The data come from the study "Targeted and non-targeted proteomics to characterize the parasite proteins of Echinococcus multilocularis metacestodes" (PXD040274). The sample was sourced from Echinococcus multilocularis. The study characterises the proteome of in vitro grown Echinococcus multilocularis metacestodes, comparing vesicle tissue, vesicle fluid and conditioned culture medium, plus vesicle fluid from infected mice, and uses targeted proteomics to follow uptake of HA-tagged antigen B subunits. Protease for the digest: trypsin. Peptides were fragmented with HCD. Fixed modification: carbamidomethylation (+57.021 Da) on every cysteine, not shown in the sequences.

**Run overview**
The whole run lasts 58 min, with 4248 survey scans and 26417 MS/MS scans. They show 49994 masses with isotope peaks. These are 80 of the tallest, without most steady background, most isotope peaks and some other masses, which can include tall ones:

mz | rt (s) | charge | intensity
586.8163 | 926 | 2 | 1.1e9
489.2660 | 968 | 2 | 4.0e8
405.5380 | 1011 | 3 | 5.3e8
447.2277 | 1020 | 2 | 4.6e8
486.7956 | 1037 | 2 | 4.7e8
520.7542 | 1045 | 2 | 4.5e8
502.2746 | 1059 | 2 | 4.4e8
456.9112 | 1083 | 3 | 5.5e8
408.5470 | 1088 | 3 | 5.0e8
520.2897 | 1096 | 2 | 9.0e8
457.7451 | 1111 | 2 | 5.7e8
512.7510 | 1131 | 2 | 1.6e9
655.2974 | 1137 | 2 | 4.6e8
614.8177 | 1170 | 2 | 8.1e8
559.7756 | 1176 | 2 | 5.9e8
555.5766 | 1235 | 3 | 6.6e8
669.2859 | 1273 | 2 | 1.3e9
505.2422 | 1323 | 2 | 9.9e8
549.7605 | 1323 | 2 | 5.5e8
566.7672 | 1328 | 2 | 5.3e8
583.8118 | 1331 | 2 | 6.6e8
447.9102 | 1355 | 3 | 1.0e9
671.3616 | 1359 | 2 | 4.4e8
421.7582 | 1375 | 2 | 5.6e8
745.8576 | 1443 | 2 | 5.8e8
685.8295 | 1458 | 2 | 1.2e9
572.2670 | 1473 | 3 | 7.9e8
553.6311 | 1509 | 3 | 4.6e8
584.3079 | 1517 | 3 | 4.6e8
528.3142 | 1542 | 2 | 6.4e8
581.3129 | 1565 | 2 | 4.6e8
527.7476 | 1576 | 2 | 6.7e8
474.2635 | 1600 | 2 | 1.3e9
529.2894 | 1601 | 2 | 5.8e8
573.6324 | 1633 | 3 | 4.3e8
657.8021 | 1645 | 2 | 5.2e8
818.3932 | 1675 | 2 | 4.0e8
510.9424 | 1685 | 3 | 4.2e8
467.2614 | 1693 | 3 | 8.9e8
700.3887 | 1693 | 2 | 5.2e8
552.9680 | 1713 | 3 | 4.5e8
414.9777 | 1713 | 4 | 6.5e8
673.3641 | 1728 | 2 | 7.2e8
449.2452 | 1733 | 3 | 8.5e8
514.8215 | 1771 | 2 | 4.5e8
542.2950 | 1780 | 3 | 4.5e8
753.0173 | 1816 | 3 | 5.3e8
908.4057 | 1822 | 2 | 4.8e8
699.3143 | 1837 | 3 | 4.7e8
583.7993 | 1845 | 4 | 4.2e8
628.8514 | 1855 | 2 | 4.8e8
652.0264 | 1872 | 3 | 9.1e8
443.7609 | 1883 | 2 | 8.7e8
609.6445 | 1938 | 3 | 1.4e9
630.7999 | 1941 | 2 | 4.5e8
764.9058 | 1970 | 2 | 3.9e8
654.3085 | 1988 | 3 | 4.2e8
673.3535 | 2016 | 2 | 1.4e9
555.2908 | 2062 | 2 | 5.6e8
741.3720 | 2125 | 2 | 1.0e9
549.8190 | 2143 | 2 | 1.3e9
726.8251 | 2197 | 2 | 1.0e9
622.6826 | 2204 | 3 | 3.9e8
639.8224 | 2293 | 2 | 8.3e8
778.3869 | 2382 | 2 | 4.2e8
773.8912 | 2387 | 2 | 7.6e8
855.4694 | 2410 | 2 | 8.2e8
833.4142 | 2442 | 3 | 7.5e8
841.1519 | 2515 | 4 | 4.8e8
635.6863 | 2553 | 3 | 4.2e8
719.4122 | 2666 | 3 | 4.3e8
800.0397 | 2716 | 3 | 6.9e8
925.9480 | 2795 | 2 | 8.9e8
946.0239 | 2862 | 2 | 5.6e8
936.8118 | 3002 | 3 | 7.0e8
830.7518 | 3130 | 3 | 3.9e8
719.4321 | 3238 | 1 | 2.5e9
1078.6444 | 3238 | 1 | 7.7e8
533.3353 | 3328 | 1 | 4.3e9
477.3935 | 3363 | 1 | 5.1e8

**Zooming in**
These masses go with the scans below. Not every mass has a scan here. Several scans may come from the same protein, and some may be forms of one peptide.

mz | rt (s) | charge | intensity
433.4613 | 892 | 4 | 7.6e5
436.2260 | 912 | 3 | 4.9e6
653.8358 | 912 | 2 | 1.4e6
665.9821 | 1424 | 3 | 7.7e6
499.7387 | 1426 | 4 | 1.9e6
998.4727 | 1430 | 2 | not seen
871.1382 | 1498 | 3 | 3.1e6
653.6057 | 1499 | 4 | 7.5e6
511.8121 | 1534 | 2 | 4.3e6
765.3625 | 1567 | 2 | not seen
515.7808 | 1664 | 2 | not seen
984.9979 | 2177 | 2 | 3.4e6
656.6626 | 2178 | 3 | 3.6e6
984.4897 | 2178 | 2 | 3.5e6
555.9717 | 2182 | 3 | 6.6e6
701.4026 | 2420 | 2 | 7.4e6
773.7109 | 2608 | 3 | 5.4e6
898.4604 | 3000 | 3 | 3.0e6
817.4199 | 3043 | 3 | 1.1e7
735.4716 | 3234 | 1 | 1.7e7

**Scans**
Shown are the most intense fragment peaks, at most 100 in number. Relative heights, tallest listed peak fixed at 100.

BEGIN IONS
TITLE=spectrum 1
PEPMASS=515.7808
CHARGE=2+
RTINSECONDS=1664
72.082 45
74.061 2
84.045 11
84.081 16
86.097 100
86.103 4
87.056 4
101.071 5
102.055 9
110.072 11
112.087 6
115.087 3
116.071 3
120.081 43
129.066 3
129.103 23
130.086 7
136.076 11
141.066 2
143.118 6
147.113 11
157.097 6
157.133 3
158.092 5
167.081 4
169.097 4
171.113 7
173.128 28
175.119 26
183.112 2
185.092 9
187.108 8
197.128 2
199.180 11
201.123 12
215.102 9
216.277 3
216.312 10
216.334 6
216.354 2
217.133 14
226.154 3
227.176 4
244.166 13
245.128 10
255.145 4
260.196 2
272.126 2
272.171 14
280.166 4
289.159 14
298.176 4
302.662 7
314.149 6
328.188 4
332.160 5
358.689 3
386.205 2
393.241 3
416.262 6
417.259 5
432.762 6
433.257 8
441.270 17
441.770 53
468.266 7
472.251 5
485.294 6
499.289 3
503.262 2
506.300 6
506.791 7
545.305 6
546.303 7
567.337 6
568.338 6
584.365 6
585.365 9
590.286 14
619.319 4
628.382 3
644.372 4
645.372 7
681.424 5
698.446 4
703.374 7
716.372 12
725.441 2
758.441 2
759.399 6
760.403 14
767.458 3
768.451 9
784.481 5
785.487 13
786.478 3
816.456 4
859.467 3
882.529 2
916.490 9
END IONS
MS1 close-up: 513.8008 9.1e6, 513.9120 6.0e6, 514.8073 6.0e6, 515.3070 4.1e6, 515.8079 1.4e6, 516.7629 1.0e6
ID: VDLLSVDNR
Match confidence: 99%
Source protein: Expressed conserved protein (EmuJ_000343400, A0A068XVU2)
Annotation: 72.082 [V immonium], 86.097 [L/I immonium], 87.056 [N immonium], 112.087 [R-NH3 immonium], 158.092 [y1-NH3], 175.119 [y1], 187.108 [a2], 215.102 [b2], 289.159 [y2], 328.188 [b3], 441.270 [b4], 503.262 [y4], 590.286 [y5], 703.374 [y6], 816.456 [y7]

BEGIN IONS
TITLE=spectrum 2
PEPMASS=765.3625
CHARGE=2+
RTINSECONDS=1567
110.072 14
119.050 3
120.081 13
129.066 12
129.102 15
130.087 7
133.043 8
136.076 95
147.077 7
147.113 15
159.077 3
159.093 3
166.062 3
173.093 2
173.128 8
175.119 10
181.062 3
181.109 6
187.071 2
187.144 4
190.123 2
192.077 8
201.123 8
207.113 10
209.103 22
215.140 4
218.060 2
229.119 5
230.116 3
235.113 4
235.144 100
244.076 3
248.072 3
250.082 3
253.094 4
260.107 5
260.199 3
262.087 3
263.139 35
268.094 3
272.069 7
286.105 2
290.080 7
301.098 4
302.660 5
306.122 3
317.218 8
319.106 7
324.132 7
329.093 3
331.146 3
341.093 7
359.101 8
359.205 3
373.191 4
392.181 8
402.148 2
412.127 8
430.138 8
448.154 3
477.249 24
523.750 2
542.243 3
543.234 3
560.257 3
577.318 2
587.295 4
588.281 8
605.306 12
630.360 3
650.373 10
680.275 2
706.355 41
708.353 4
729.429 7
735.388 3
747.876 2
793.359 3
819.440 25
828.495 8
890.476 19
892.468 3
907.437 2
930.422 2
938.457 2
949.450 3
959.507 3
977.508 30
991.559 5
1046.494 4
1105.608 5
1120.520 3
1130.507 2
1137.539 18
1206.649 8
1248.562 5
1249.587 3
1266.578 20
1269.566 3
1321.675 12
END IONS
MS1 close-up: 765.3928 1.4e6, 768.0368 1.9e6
ID: YVECSALTQCGLK picked at isotope +1
Match confidence: 99%
Source protein: Ras gtpase (EmuJ_000809400, A0A068YE84)
Annotation: 129.102 [y1-H2O], 130.087 [y1-NH3], 133.043 [C(cam) immonium], 136.076 [Y immonium], 147.113 [y1], 159.077 [SA internal], 187.144 [LT-CO internal], 201.123 [VE-CO internal], 215.140 [LT internal], 218.060 [CG internal], 229.119 [VE internal], 235.144 [a2], 248.072 [CS internal], 260.199 [y2], 262.087 [EC-CO internal], 263.139 [b2], 272.069 [EC-H2O internal], 290.080 [EC internal], 301.098 [CSA-H2O internal], 317.218 [y3], 319.106 [CSA internal], 331.146 [CGL internal], 392.181 [b3], 477.249 [y4], 588.281 [y5-NH3], 605.306 [y5], 706.355 [y6], 819.440 [y7], 890.476 [y8], 977.508 [y9], 1120.520 [y10-NH3], 1137.539 [y10], 1248.562 [y11-H2O], 1266.578 [y11]

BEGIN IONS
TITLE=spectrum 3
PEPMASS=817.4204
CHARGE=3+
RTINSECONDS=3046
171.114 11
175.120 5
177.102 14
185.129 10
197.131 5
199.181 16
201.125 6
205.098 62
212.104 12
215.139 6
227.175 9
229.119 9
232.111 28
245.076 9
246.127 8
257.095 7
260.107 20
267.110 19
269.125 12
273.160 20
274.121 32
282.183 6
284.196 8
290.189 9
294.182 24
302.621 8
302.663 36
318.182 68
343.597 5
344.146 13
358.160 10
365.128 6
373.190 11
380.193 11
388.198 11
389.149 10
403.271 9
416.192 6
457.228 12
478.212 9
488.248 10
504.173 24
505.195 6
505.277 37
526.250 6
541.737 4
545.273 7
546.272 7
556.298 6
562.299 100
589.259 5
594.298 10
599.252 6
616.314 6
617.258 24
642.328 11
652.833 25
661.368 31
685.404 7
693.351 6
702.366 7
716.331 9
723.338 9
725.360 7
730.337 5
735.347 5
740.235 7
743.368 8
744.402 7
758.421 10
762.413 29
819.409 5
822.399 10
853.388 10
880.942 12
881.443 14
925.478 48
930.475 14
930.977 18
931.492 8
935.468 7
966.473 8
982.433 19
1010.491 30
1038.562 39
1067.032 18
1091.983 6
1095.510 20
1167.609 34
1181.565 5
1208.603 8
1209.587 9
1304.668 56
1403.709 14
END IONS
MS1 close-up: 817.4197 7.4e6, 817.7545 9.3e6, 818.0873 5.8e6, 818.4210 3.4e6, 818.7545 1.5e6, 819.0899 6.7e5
ID: FGILCVEDLVHEIYTVGPNFK
Match confidence: 99%
Source protein: Large ribosomal subunit protein uL30 (EmuJ_001122900, A0A068YJL4)
Annotation: 171.114 [GI internal], 177.102 [a2], 199.181 [IL-CO internal], 201.125 [TV internal], 205.098 [b2], 212.104 [PN internal], 227.175 [IL internal], 229.119 [VE internal], 232.111 [CV-CO internal], 245.076 [ED internal], 246.127 [LC-CO internal], 260.107 [CV internal], 267.110 [HE internal], 269.125 [GPN internal], 274.121 [LC internal], 284.196 [GIL internal], 290.189 [a3], 294.182 [y2], 318.182 [b3], 344.146 [VED internal], 358.160 [EDL internal], 373.190 [LCV internal], 380.193 [HEI internal], 389.149 [CVE internal], 416.192 [GPNF internal], 457.228 [VEDL internal], 488.248 [y4-NH3], 504.173 [CVED internal], 505.277 [y4], 545.273 [y5-NH3], 562.299 [y5], 642.328 [b11^2+], 652.833 [y11^2+], 661.368 [y6], 702.366 [y12^2+], 744.402 [y7-H2O], 762.413 [y7], 819.409 [b7], 880.942 [y15^2+], 881.443 [y15^2+ M+1], 925.478 [y8], 930.475 [y16^2+], 930.977 [y16^2+ M+1], 1010.491 [y17^2+], 1038.562 [y9], 1067.032 [y18^2+], 1167.609 [y10], 1304.668 [y11], 1403.709 [y12]

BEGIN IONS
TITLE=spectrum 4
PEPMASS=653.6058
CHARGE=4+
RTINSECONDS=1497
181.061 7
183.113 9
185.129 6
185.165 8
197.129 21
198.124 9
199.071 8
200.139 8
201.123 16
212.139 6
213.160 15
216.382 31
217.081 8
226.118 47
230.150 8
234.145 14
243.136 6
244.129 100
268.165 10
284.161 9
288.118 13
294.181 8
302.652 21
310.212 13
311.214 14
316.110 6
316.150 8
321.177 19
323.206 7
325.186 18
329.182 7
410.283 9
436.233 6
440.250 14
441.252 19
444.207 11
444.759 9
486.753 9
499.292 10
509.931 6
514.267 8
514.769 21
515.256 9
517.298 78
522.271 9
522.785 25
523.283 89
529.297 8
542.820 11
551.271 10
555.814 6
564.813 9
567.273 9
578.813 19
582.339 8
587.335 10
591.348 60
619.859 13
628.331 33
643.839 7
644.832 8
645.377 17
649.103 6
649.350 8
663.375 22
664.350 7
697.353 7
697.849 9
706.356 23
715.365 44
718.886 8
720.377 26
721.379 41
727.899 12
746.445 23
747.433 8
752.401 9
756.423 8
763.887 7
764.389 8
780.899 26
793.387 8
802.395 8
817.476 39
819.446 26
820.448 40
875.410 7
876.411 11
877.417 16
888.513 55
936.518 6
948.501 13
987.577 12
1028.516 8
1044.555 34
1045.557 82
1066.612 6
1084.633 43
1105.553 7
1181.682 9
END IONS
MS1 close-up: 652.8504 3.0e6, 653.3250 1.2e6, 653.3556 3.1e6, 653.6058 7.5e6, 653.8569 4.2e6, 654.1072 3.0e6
ID: KAEDALKTDALESGPPVAATKPVSSK picked at isotope +1
Match confidence: 99%
Source protein: Large ribosomal subunit protein uL30 (EmuJ_001122900, A0A068YJL4)
Annotation: 183.113 [b2-NH3], 200.139 [b2], 226.118 [AAT-H2O internal], 234.145 [y2], 244.129 [AAT internal], 268.165 [PVA internal], 284.161 [PVS internal], 288.118 [TDA internal], 294.181 [PPV internal], 321.177 [y3], 329.182 [b3], 440.250 [PVAAT internal], 444.207 [b4], 444.759 [y9^2+], 486.753 [b9^2+], 499.292 [y5-H2O], 517.298 [y5], 522.271 [b10^2+], 542.820 [y11^2+], 578.813 [b11^2+], 582.339 [y12-H2O^2+], 591.348 [y12^2+], 619.859 [y13^2+], 628.331 [b6], 649.103 [precursor-NH3^4+], 649.350 [precursor-NH3^4+ M+1], 663.375 [y14^2+], 706.356 [b14-H2O^2+], 715.365 [b14^2+], 718.886 [y15-H2O^2+], 727.899 [y15^2+], 746.445 [y7], 756.423 [b7], 763.887 [b15^2+], 764.389 [b15^2+ M+1], 817.476 [y8], 888.513 [y9], 987.577 [y10], 1066.612 [y11-H2O], 1084.633 [y11], 1181.682 [y12]

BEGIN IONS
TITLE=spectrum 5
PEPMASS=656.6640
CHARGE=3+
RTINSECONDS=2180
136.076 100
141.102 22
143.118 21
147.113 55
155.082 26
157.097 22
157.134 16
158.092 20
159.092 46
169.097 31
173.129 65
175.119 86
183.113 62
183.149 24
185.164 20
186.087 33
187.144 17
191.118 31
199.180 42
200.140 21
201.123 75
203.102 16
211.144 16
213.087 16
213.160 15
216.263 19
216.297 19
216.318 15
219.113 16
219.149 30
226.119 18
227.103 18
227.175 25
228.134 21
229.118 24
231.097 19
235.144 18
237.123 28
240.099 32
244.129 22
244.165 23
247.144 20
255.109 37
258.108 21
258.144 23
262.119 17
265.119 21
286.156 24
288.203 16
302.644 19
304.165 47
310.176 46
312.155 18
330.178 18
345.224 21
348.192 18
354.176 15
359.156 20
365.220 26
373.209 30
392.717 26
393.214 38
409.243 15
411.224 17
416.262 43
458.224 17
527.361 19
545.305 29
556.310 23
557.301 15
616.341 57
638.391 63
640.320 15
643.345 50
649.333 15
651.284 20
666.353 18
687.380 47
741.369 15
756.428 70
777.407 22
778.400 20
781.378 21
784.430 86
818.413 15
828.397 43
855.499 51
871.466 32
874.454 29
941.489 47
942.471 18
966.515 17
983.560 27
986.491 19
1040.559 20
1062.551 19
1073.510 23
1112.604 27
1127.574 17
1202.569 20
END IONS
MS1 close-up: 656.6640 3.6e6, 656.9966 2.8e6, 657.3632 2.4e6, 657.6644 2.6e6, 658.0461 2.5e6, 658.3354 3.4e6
ID: GVFVTYVESDSPAAEAGLR
Match confidence: 99%
Source protein: Syndecan binding protein syntenin (EmuJ_000453900, A0A068Y2H8)
Annotation: 136.076 [Y immonium], 157.097 [b2], 158.092 [y1-NH3], 175.119 [y1], 240.099 [EAG-H2O internal], 258.108 [EAG internal], 286.156 [b3-H2O], 288.203 [y2], 304.165 [b3], 330.178 [FVT-H2O internal], 345.224 [y3], 348.192 [FVT internal], 392.717 [y8^2+], 416.262 [y4], 545.305 [y5], 616.341 [y6], 649.333 [b6-H2O], 687.380 [y7], 784.430 [y8], 871.466 [y9], 986.491 [y10], 1073.510 [y11], 1202.569 [y12]
Likely interfering peptide: VTEQVLSFVYK (2+, m/z 656.86): 147.113 [y1], 201.123 [b2], 310.176 [y2], 409.243 [y3], 458.224 [b4], 556.310 [y4], 643.345 [y5], 756.428 [y6], 855.499 [y7], 983.560 [y8], 1112.604 [y9]

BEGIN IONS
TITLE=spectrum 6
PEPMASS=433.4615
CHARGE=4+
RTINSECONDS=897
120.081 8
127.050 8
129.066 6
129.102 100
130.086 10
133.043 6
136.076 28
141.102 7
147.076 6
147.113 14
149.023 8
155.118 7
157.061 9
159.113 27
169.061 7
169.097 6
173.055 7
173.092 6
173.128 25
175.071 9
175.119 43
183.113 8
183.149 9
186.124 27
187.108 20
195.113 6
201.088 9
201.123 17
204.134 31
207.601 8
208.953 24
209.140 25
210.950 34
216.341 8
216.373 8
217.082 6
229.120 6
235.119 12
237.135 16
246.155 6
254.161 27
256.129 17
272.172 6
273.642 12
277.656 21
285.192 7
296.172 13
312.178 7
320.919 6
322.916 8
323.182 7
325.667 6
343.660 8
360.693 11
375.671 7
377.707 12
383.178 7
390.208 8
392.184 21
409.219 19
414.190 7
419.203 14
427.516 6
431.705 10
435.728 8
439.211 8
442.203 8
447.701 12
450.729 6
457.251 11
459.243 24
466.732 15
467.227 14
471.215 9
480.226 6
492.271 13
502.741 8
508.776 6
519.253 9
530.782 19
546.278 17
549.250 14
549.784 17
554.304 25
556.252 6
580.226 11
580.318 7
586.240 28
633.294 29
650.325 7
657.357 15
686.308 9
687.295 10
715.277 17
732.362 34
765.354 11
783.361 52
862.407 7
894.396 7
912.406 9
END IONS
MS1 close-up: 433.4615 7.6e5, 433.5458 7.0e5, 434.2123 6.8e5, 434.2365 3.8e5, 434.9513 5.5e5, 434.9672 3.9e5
ID: RPCGDEVGKVNENTR
Match confidence: 99%
Source protein: Pdz domain containing protein (EmuJ_000105600, A0A087VYL9)
Annotation: 133.043 [C(cam) immonium], 175.119 [y1], 207.601 [b3^2+], 237.135 [b2-NH3], 254.161 [b2], 390.208 [y3], 414.190 [b3], 450.729 [y8-NH3^2+], 459.243 [y8^2+], 471.215 [b4], 508.776 [y9^2+], 519.253 [y4], 586.240 [b5], 633.294 [y5], 650.325 [y12-H2O^2+], 715.277 [b6], 732.362 [y6]
Likely interfering peptide: LSSVEPHTEDGK (3+, m/z 433.54): 147.113 [y1], 201.123 [b2], 204.134 [y2], 549.250 [y5], 686.308 [y6], 783.361 [y7], 912.406 [y8]

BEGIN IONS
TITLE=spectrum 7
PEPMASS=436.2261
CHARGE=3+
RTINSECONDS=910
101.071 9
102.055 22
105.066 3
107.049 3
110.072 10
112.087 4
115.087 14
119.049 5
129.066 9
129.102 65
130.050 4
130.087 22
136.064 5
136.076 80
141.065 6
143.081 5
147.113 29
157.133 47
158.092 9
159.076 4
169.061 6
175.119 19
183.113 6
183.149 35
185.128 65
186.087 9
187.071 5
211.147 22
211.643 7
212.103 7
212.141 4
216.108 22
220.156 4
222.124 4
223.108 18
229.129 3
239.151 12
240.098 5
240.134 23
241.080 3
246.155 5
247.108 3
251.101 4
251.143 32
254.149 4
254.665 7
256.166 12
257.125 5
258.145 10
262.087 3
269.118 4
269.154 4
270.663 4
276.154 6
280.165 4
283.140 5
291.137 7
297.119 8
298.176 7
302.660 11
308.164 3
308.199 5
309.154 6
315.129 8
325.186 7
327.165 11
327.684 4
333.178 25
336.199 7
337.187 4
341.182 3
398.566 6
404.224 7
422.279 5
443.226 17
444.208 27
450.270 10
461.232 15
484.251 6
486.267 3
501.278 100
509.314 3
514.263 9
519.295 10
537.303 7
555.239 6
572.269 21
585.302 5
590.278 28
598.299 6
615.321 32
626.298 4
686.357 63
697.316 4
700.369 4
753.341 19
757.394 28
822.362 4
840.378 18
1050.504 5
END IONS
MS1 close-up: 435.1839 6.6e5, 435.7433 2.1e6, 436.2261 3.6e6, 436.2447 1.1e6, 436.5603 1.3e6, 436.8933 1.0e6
ID: QKPISYEQGEK
Match confidence: 99%
Source protein: Ras gtpase (EmuJ_000809400, A0A068YE84)
Annotation: 101.071 [a1], 102.055 [E immonium], 129.102 [y1-H2O], 130.087 [y1-NH3], 136.076 [Y immonium], 147.113 [y1], 239.151 [b2-H2O], 240.134 [b2-NH3], 258.145 [y2-H2O], 269.154 [b5-NH3^2+], 276.154 [y2], 280.165 [PIS-H2O internal], 297.119 [EQG-H2O internal], 298.176 [PIS internal], 315.129 [EQG internal], 333.178 [y3], 336.199 [b3-H2O], 337.187 [b3-NH3], 443.226 [y4-H2O], 444.208 [y4-NH3], 450.270 [b4-NH3], 461.232 [y4], 537.303 [b5-NH3], 572.269 [y5-H2O], 590.278 [y5], 700.369 [b6-NH3], 753.341 [y6], 822.362 [y7-H2O], 840.378 [y7], 1050.504 [y9]

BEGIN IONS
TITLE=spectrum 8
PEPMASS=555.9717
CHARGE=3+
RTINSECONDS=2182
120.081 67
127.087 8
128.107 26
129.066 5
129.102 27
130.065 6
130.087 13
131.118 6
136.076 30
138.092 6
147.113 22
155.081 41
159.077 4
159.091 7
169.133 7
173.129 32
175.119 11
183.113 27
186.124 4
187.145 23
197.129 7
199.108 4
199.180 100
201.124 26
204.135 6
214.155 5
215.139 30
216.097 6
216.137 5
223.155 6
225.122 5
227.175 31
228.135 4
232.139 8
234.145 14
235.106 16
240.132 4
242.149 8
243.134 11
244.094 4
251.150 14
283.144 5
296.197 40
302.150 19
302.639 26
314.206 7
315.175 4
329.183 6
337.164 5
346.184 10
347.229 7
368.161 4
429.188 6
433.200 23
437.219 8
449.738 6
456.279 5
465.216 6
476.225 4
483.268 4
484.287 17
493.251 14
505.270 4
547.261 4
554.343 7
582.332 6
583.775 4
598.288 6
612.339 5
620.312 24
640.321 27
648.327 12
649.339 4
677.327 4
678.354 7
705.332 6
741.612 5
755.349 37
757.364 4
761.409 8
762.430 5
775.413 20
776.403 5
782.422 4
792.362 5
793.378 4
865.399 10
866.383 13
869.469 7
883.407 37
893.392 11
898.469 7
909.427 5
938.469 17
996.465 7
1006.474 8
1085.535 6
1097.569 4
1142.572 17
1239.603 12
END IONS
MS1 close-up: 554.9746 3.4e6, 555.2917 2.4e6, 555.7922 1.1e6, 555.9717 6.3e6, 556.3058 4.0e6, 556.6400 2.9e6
ID: VTLIPGFYYQHLSK
Match confidence: 99%
Source protein: Syndecan binding protein syntenin (EmuJ_000453900, A0A068Y2H8)
Annotation: 120.081 [F immonium], 129.102 [y1-H2O], 130.087 [y1-NH3], 136.076 [Y immonium], 147.113 [y1], 173.129 [a2], 183.113 [b2-H2O], 201.124 [b2], 216.137 [y2-H2O], 234.145 [y2], 296.197 [b3-H2O], 302.150 [PGF internal], 314.206 [b3], 347.229 [y3], 368.161 [GFY internal], 429.188 [YQH internal], 465.216 [PGFY internal], 484.287 [y4], 612.339 [y5], 620.312 [y10^2+], 775.413 [y6], 938.469 [y7], 1085.535 [y8], 1142.572 [y9], 1239.603 [y10]

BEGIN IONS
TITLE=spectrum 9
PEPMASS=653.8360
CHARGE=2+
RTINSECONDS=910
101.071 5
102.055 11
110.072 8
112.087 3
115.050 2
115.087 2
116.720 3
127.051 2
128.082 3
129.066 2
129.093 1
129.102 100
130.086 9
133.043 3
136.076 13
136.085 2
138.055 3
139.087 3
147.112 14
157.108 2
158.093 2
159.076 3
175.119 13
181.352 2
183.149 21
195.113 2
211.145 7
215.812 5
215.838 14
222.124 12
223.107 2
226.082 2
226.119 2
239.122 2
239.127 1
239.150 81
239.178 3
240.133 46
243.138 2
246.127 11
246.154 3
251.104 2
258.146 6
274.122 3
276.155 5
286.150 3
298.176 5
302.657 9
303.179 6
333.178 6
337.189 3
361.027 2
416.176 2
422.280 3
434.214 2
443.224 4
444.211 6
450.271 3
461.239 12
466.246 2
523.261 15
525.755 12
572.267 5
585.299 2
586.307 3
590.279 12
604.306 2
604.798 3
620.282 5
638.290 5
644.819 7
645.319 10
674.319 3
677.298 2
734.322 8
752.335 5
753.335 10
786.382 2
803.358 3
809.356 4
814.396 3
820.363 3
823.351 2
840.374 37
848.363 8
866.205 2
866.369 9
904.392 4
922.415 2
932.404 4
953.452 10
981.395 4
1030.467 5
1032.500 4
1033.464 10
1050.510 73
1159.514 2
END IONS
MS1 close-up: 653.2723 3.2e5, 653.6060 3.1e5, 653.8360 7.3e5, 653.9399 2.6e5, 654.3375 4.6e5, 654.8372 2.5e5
Same neutral mass as scan 7, in a different charge state and at about the same time. Recurring here: that scan's y1, y2, y3, y4, y5, y6, y7 and y9.
ID: QKPISYEQGEK
Match confidence: 99%
Source protein: Ras gtpase (EmuJ_000809400, A0A068YE84)
Annotation: 101.071 [a1], 102.055 [E immonium], 129.102 [y1-H2O], 130.086 [y1-NH3], 136.076 [Y immonium], 147.112 [y1], 183.149 [PI-CO internal], 211.145 [PI internal], 223.107 [SY-CO internal], 239.150 [b2-H2O], 240.133 [b2-NH3], 251.104 [SY internal], 258.146 [y2-H2O], 276.155 [y2], 298.176 [PIS internal], 333.178 [y3], 337.189 [b3-NH3], 443.224 [y4-H2O], 444.211 [y4-NH3], 450.271 [b4-NH3], 461.239 [y4], 525.755 [y9^2+], 572.267 [y5-H2O], 590.279 [y5], 645.319 [precursor-NH3^2+], 753.335 [y6], 823.351 [y7-NH3], 840.374 [y7], 953.452 [y8], 1032.500 [y9-H2O], 1050.510 [y9]

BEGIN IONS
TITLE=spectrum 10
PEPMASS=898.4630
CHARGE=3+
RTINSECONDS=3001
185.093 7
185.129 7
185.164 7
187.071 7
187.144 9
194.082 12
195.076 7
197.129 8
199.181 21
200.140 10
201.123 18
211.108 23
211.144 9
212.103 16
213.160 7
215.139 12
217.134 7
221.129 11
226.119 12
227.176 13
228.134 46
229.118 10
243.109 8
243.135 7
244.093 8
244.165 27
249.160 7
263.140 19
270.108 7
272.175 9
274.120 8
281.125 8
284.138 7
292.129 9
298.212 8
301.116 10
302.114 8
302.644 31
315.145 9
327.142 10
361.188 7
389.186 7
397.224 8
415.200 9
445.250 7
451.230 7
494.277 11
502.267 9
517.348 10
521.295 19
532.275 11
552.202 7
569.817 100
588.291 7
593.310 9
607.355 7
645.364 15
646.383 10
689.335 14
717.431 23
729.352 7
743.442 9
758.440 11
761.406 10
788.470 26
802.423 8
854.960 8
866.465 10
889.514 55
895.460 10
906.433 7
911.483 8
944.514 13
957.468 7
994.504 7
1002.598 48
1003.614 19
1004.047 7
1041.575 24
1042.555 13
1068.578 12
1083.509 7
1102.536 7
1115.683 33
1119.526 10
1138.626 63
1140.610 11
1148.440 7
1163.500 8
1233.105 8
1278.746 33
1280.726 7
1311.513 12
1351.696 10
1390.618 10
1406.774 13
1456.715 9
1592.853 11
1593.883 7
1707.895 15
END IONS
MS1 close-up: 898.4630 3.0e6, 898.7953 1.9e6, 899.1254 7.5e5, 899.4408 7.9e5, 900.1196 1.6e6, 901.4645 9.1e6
ID: no confident match

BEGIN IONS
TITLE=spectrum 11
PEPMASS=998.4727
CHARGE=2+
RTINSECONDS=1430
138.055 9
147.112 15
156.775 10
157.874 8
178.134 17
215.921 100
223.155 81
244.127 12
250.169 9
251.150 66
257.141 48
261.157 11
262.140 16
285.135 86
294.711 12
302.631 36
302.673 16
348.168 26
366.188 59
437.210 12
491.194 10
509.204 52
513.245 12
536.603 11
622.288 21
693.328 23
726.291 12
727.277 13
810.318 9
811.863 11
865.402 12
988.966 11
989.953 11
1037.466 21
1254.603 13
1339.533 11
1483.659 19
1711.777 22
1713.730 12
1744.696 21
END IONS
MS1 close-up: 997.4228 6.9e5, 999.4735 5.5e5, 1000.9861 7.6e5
ID: HFVEGGDFGNRENYINK
Match confidence: 90%
Source protein: Large ribosomal subunit protein uL30 (EmuJ_001122900, A0A068YJL4)
Annotation: 147.112 [y1], 244.127 [y2-NH3], 257.141 [a2], 261.157 [y2], 285.135 [b2], 366.188 [b3-H2O], 513.245 [b4], 811.863 [b14^2+], 989.953 [precursor-NH3^2+], 1254.603 [y10], 1711.777 [y15]
Likely interfering peptide: HLDACETMGNATAICSDK (2+, m/z 997.42): 251.150 [b2], 262.140 [y2], 437.210 [b4], 509.204 [y4], 622.288 [y5], 726.291 [b6], 865.402 [y8]

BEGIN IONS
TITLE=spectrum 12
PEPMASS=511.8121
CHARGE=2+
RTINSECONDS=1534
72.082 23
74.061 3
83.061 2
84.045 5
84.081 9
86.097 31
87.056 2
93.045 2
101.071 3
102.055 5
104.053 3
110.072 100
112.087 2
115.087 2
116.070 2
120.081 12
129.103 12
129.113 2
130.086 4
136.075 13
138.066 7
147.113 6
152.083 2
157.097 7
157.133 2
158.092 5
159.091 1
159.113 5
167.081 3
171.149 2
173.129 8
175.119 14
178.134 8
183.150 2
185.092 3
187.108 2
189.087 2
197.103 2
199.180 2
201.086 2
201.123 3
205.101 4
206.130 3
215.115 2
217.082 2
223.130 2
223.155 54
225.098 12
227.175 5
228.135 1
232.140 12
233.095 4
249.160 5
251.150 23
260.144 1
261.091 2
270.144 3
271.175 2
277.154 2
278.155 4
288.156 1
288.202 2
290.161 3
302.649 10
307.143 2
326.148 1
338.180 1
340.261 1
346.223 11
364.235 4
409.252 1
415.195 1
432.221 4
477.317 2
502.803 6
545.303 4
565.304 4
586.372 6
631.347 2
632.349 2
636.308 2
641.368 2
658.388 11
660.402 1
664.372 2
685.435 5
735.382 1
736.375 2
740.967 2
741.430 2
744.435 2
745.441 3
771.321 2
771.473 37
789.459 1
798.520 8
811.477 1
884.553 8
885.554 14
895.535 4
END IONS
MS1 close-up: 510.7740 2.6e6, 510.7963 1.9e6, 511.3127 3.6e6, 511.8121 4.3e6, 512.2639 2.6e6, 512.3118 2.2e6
ID: HIILLAEGR picked at isotope +1
Match confidence: 90%
Source protein: Adenosylhomocysteinase (EmuJ_000076900, A0A087VXV3)
Annotation: 84.045 [E-H2O immonium], 86.097 [L/I immonium], 102.055 [E immonium], 110.072 [H immonium], 112.087 [R-NH3 immonium], 129.113 [R immonium], 158.092 [y1-NH3], 175.119 [y1], 199.180 [II-CO internal], 201.086 [AE internal], 215.115 [y2-NH3], 223.155 [a2], 227.175 [II internal], 232.140 [y2], 251.150 [b2], 340.261 [IIL internal], 346.223 [b3-H2O], 364.235 [b3], 415.195 [y4-NH3], 432.221 [y4], 477.317 [b4], 502.803 [precursor-NH3^2+], 545.303 [y5], 641.368 [y6-NH3], 658.388 [y6], 771.473 [y7], 884.553 [y8]
Likely interfering peptide: HSLVGLQLR (2+, m/z 511.81): 225.098 [b2], 288.202 [y2], 338.180 [b3], 685.435 [y6], 798.520 [y7], 885.554 [y8]

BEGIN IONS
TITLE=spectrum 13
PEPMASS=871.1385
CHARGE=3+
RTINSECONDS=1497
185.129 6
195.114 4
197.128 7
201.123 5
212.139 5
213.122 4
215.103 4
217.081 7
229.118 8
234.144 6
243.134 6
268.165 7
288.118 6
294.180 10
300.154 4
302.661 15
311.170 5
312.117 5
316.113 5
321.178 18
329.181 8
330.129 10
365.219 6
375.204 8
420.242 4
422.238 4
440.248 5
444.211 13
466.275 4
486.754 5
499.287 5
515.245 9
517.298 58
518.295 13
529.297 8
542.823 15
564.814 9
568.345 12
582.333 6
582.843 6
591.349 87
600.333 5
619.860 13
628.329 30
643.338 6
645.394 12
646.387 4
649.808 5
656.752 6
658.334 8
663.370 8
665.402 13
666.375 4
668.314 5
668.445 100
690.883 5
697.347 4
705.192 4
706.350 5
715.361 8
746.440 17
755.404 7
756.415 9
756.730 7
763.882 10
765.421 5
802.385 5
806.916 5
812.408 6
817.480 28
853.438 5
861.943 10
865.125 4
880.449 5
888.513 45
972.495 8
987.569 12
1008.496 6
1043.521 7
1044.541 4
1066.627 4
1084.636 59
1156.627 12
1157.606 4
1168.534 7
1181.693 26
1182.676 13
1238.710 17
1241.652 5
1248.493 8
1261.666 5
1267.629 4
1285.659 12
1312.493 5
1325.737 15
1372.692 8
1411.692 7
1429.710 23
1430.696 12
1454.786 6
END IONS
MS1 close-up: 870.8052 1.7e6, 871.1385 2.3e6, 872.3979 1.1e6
ID: KAEDALKTDALESGPPVAATKPVSSK picked at isotope +1
Match confidence: 99%
Source protein: Large ribosomal subunit protein uL30 (EmuJ_001122900, A0A068YJL4)
Annotation: 185.129 [AL internal], 195.114 [PP internal], 197.128 [PV internal], 217.081 [TD internal], 234.144 [y2], 243.134 [LE internal], 268.165 [PVA internal], 288.118 [TDA internal], 294.180 [PPV internal], 300.154 [DAL internal], 311.170 [b3-H2O], 316.113 [AED internal], 321.178 [y3], 329.181 [b3], 365.219 [PPVA internal], 420.242 [y4], 440.248 [PVAAT internal], 444.211 [b4], 486.754 [b9^2+], 499.287 [y5-H2O], 515.245 [b5], 517.298 [y5], 542.823 [y11^2+], 568.345 [PVAATK internal], 582.333 [y12-H2O^2+], 582.843 [y12-NH3^2+], 591.349 [y12^2+], 600.333 [a6], 619.860 [y13^2+], 628.329 [b6], 643.338 [b12^2+], 645.394 [y6], 663.370 [y14^2+], 706.350 [b14-H2O^2+], 715.361 [b14^2+], 746.440 [y7], 756.415 [b7], 763.882 [b15^2+], 812.408 [b16^2+], 817.480 [y8], 853.438 [b17-NH3^2+], 861.943 [b17^2+], 865.125 [precursor-NH3^3+], 888.513 [y9], 972.495 [b9], 987.569 [y10], 1043.521 [b10], 1066.627 [y11-H2O], 1084.636 [y11], 1156.627 [b11], 1181.693 [y12], 1238.710 [y13], 1241.652 [y25^2+], 1267.629 [b12-H2O], 1285.659 [b12], 1325.737 [y14], 1372.692 [b13], 1411.692 [b14-H2O], 1429.710 [b14], 1454.786 [y15]

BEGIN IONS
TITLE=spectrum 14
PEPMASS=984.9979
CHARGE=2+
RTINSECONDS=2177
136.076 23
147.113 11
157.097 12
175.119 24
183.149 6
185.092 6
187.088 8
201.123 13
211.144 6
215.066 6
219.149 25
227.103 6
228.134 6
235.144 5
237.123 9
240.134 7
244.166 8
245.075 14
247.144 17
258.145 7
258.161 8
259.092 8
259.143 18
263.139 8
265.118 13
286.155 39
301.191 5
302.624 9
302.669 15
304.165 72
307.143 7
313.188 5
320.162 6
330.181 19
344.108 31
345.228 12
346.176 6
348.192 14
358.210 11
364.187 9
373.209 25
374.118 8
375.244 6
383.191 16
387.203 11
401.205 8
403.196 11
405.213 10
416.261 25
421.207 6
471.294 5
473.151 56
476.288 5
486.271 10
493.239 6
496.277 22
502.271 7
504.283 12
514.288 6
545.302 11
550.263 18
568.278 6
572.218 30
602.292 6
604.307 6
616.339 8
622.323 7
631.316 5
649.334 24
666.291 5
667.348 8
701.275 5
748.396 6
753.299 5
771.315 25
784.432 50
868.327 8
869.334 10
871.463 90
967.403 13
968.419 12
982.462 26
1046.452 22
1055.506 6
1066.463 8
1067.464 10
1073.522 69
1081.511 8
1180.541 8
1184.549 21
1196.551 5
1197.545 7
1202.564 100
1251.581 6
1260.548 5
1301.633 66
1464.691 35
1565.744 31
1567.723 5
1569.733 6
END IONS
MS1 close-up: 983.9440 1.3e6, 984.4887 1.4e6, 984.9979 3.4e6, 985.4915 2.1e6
ID: GVFVTYVESDSPAAEAGLR picked at isotope +1
Match confidence: 90%
Source protein: Syndecan binding protein syntenin (EmuJ_000453900, A0A068Y2H8)
Annotation: 136.076 [Y immonium], 157.097 [b2], 175.119 [y1], 185.092 [SP internal], 201.123 [VT internal], 219.149 [VF-CO internal], 235.144 [YV-CO internal], 237.123 [TY-CO internal], 240.134 [PAA internal], 247.144 [VF internal], 263.139 [YV internal], 265.118 [TY internal], 286.155 [b3-H2O], 304.165 [b3], 330.181 [FVT-H2O internal], 345.228 [y3], 346.176 [VTY-H2O internal], 348.192 [FVT internal], 364.187 [VTY internal], 416.261 [y4], 476.288 [a5], 486.271 [b5-H2O], 504.283 [b5], 545.302 [y5], 616.339 [y6], 649.334 [b6-H2O], 667.348 [b6], 748.396 [b7-H2O], 784.432 [y8], 871.463 [y9], 1055.506 [y11-H2O], 1073.522 [y11], 1184.549 [b11], 1202.564 [y12], 1301.633 [y13], 1464.691 [y14], 1565.744 [y15]

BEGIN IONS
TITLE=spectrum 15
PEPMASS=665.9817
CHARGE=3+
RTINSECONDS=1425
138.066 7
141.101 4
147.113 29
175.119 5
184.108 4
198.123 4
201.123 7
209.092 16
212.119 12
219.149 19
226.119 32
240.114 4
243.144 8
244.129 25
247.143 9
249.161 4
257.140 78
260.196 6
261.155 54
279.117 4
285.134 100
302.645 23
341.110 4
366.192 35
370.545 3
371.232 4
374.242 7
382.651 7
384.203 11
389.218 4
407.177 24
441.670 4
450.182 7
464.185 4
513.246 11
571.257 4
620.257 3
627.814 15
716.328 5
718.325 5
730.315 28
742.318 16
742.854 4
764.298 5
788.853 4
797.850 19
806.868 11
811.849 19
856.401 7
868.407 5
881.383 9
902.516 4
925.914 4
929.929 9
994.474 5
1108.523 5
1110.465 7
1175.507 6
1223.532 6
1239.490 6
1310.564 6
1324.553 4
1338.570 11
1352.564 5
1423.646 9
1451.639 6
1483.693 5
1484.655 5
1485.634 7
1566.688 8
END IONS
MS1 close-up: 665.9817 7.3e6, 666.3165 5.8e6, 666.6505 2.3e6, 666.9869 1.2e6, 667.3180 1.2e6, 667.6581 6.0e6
Same neutral mass as scan 11, at another charge and at about the same time. Shared peaks include scan 11's b2, b4, b14^2+, y1 and y2.
ID: HFVEGGDFGNRENYINK
Match confidence: 99%
Source protein: Large ribosomal subunit protein uL30 (EmuJ_001122900, A0A068YJL4)
Annotation: 147.113 [y1], 219.149 [FV-CO internal], 243.144 [y2-H2O], 244.129 [y2-NH3], 247.143 [FV internal], 257.140 [a2], 261.155 [y2], 285.134 [b2], 366.192 [b3-H2O], 374.242 [y3], 384.203 [b3], 513.246 [b4], 627.814 [y10^2+], 730.315 [b13^2+], 742.318 [b7], 806.868 [y14^2+], 811.849 [b14^2+], 856.401 [y15^2+], 868.407 [b15^2+], 929.929 [y16^2+], 1483.693 [y13]

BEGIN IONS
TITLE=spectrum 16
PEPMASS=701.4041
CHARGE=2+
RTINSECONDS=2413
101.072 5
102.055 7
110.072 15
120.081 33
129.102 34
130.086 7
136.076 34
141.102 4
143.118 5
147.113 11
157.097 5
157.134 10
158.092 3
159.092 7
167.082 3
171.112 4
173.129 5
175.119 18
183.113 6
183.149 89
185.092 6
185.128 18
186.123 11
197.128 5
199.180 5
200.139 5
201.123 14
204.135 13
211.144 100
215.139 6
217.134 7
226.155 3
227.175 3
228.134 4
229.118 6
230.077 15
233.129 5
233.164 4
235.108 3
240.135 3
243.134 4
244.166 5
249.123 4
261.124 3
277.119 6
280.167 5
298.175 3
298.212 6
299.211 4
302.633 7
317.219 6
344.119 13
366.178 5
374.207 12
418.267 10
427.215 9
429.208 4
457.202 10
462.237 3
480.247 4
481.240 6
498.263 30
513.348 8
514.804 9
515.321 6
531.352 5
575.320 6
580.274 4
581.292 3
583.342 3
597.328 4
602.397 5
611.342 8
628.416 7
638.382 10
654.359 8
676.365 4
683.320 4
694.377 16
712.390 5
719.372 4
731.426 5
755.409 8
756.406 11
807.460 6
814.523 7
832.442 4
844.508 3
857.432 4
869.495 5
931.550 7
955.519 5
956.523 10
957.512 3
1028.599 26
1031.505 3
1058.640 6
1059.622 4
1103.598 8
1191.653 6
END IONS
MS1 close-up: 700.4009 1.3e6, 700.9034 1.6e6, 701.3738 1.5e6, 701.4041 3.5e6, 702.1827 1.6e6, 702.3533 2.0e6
ID: PLYPSLEALTIGK
Match confidence: 99%
Source protein: Syndecan binding protein syntenin (EmuJ_000453900, A0A068Y2H8)
Annotation: 102.055 [E immonium], 129.102 [y1-H2O], 130.086 [y1-NH3], 136.076 [Y immonium], 147.113 [y1], 183.149 [a2], 186.123 [y2-H2O], 204.135 [y2], 211.144 [b2], 280.167 [PSL-H2O internal], 298.175 [PSL internal], 317.219 [y3], 374.207 [b3], 418.267 [y4], 514.804 [y10^2+], 531.352 [y5], 611.342 [PSLEAL internal], 731.426 [y7], 844.508 [y8], 931.550 [y9], 1028.599 [y10], 1191.653 [y11]

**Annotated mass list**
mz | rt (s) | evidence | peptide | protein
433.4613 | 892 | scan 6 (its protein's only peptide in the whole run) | RPCGDEVGKVNENTR | Pdz domain containing protein (A0A087VYL9) (rests on one peptide)
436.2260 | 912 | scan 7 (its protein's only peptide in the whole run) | QKPISYEQGEK | Ras gtpase (A0A068YE84) (rests on one peptide)
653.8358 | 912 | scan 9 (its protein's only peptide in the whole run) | QKPISYEQGEK | Ras gtpase (A0A068YE84) (rests on one peptide)
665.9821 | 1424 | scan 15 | HFVEGGDFGNRENYINK | Large ribosomal subunit protein uL30 (A0A068YJL4)
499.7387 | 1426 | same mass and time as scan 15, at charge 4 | HFVEGGDFGNRENYINK | Large ribosomal subunit protein uL30 (A0A068YJL4)
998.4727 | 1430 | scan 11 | HFVEGGDFGNRENYINK | Large ribosomal subunit protein uL30 (A0A068YJL4)
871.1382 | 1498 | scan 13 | KAEDALKTDALESGPPVAATKPVSSK picked at isotope +1 | Large ribosomal subunit protein uL30 (A0A068YJL4)
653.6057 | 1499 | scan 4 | KAEDALKTDALESGPPVAATKPVSSK picked at isotope +1 | Large ribosomal subunit protein uL30 (A0A068YJL4)
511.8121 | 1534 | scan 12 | HIILLAEGR picked at isotope +1 | Adenosylhomocysteinase (A0A087VXV3)
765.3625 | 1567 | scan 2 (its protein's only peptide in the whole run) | YVECSALTQCGLK picked at isotope +1 | Ras gtpase (A0A068YE84) (rests on one peptide)
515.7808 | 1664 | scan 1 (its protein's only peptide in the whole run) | VDLLSVDNR | Expressed conserved protein (A0A068XVU2) (rests on one peptide)
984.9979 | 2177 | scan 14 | GVFVTYVESDSPAAEAGLR picked at isotope +1 | Syndecan binding protein syntenin (A0A068Y2H8)
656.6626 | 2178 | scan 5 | GVFVTYVESDSPAAEAGLR | Syndecan binding protein syntenin (A0A068Y2H8)
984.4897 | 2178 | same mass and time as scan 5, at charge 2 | GVFVTYVESDSPAAEAGLR | Syndecan binding protein syntenin (A0A068Y2H8)
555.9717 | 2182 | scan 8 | VTLIPGFYYQHLSK | Syndecan binding protein syntenin (A0A068Y2H8)
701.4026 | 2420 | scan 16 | PLYPSLEALTIGK | Syndecan binding protein syntenin (A0A068Y2H8)
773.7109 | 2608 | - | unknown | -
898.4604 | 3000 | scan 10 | unknown | -
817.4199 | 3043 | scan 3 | FGILCVEDLVHEIYTVGPNFK | Large ribosomal subunit protein uL30 (A0A068YJL4)
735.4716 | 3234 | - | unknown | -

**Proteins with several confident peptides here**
- Scans 2, 7 and 9: 2 peptides of Ras gtpase (EmuJ_000809400, A0A068YE84). These scans cover residues 138-148 and 158-170 of its 194 residues.
- Scans 3, 4, 11, 13 and 15: 3 peptides of Large ribosomal subunit protein uL30 (EmuJ_001122900, A0A068YJL4). These scans cover residues 6-31, 265-285 and 309-325 of its 331 residues.
- Scans 5, 8, 14 and 16: 3 peptides of Syndecan binding protein syntenin (EmuJ_000453900, A0A068Y2H8). These scans cover residues 2-14, 126-144 and 258-271 of its 288 residues.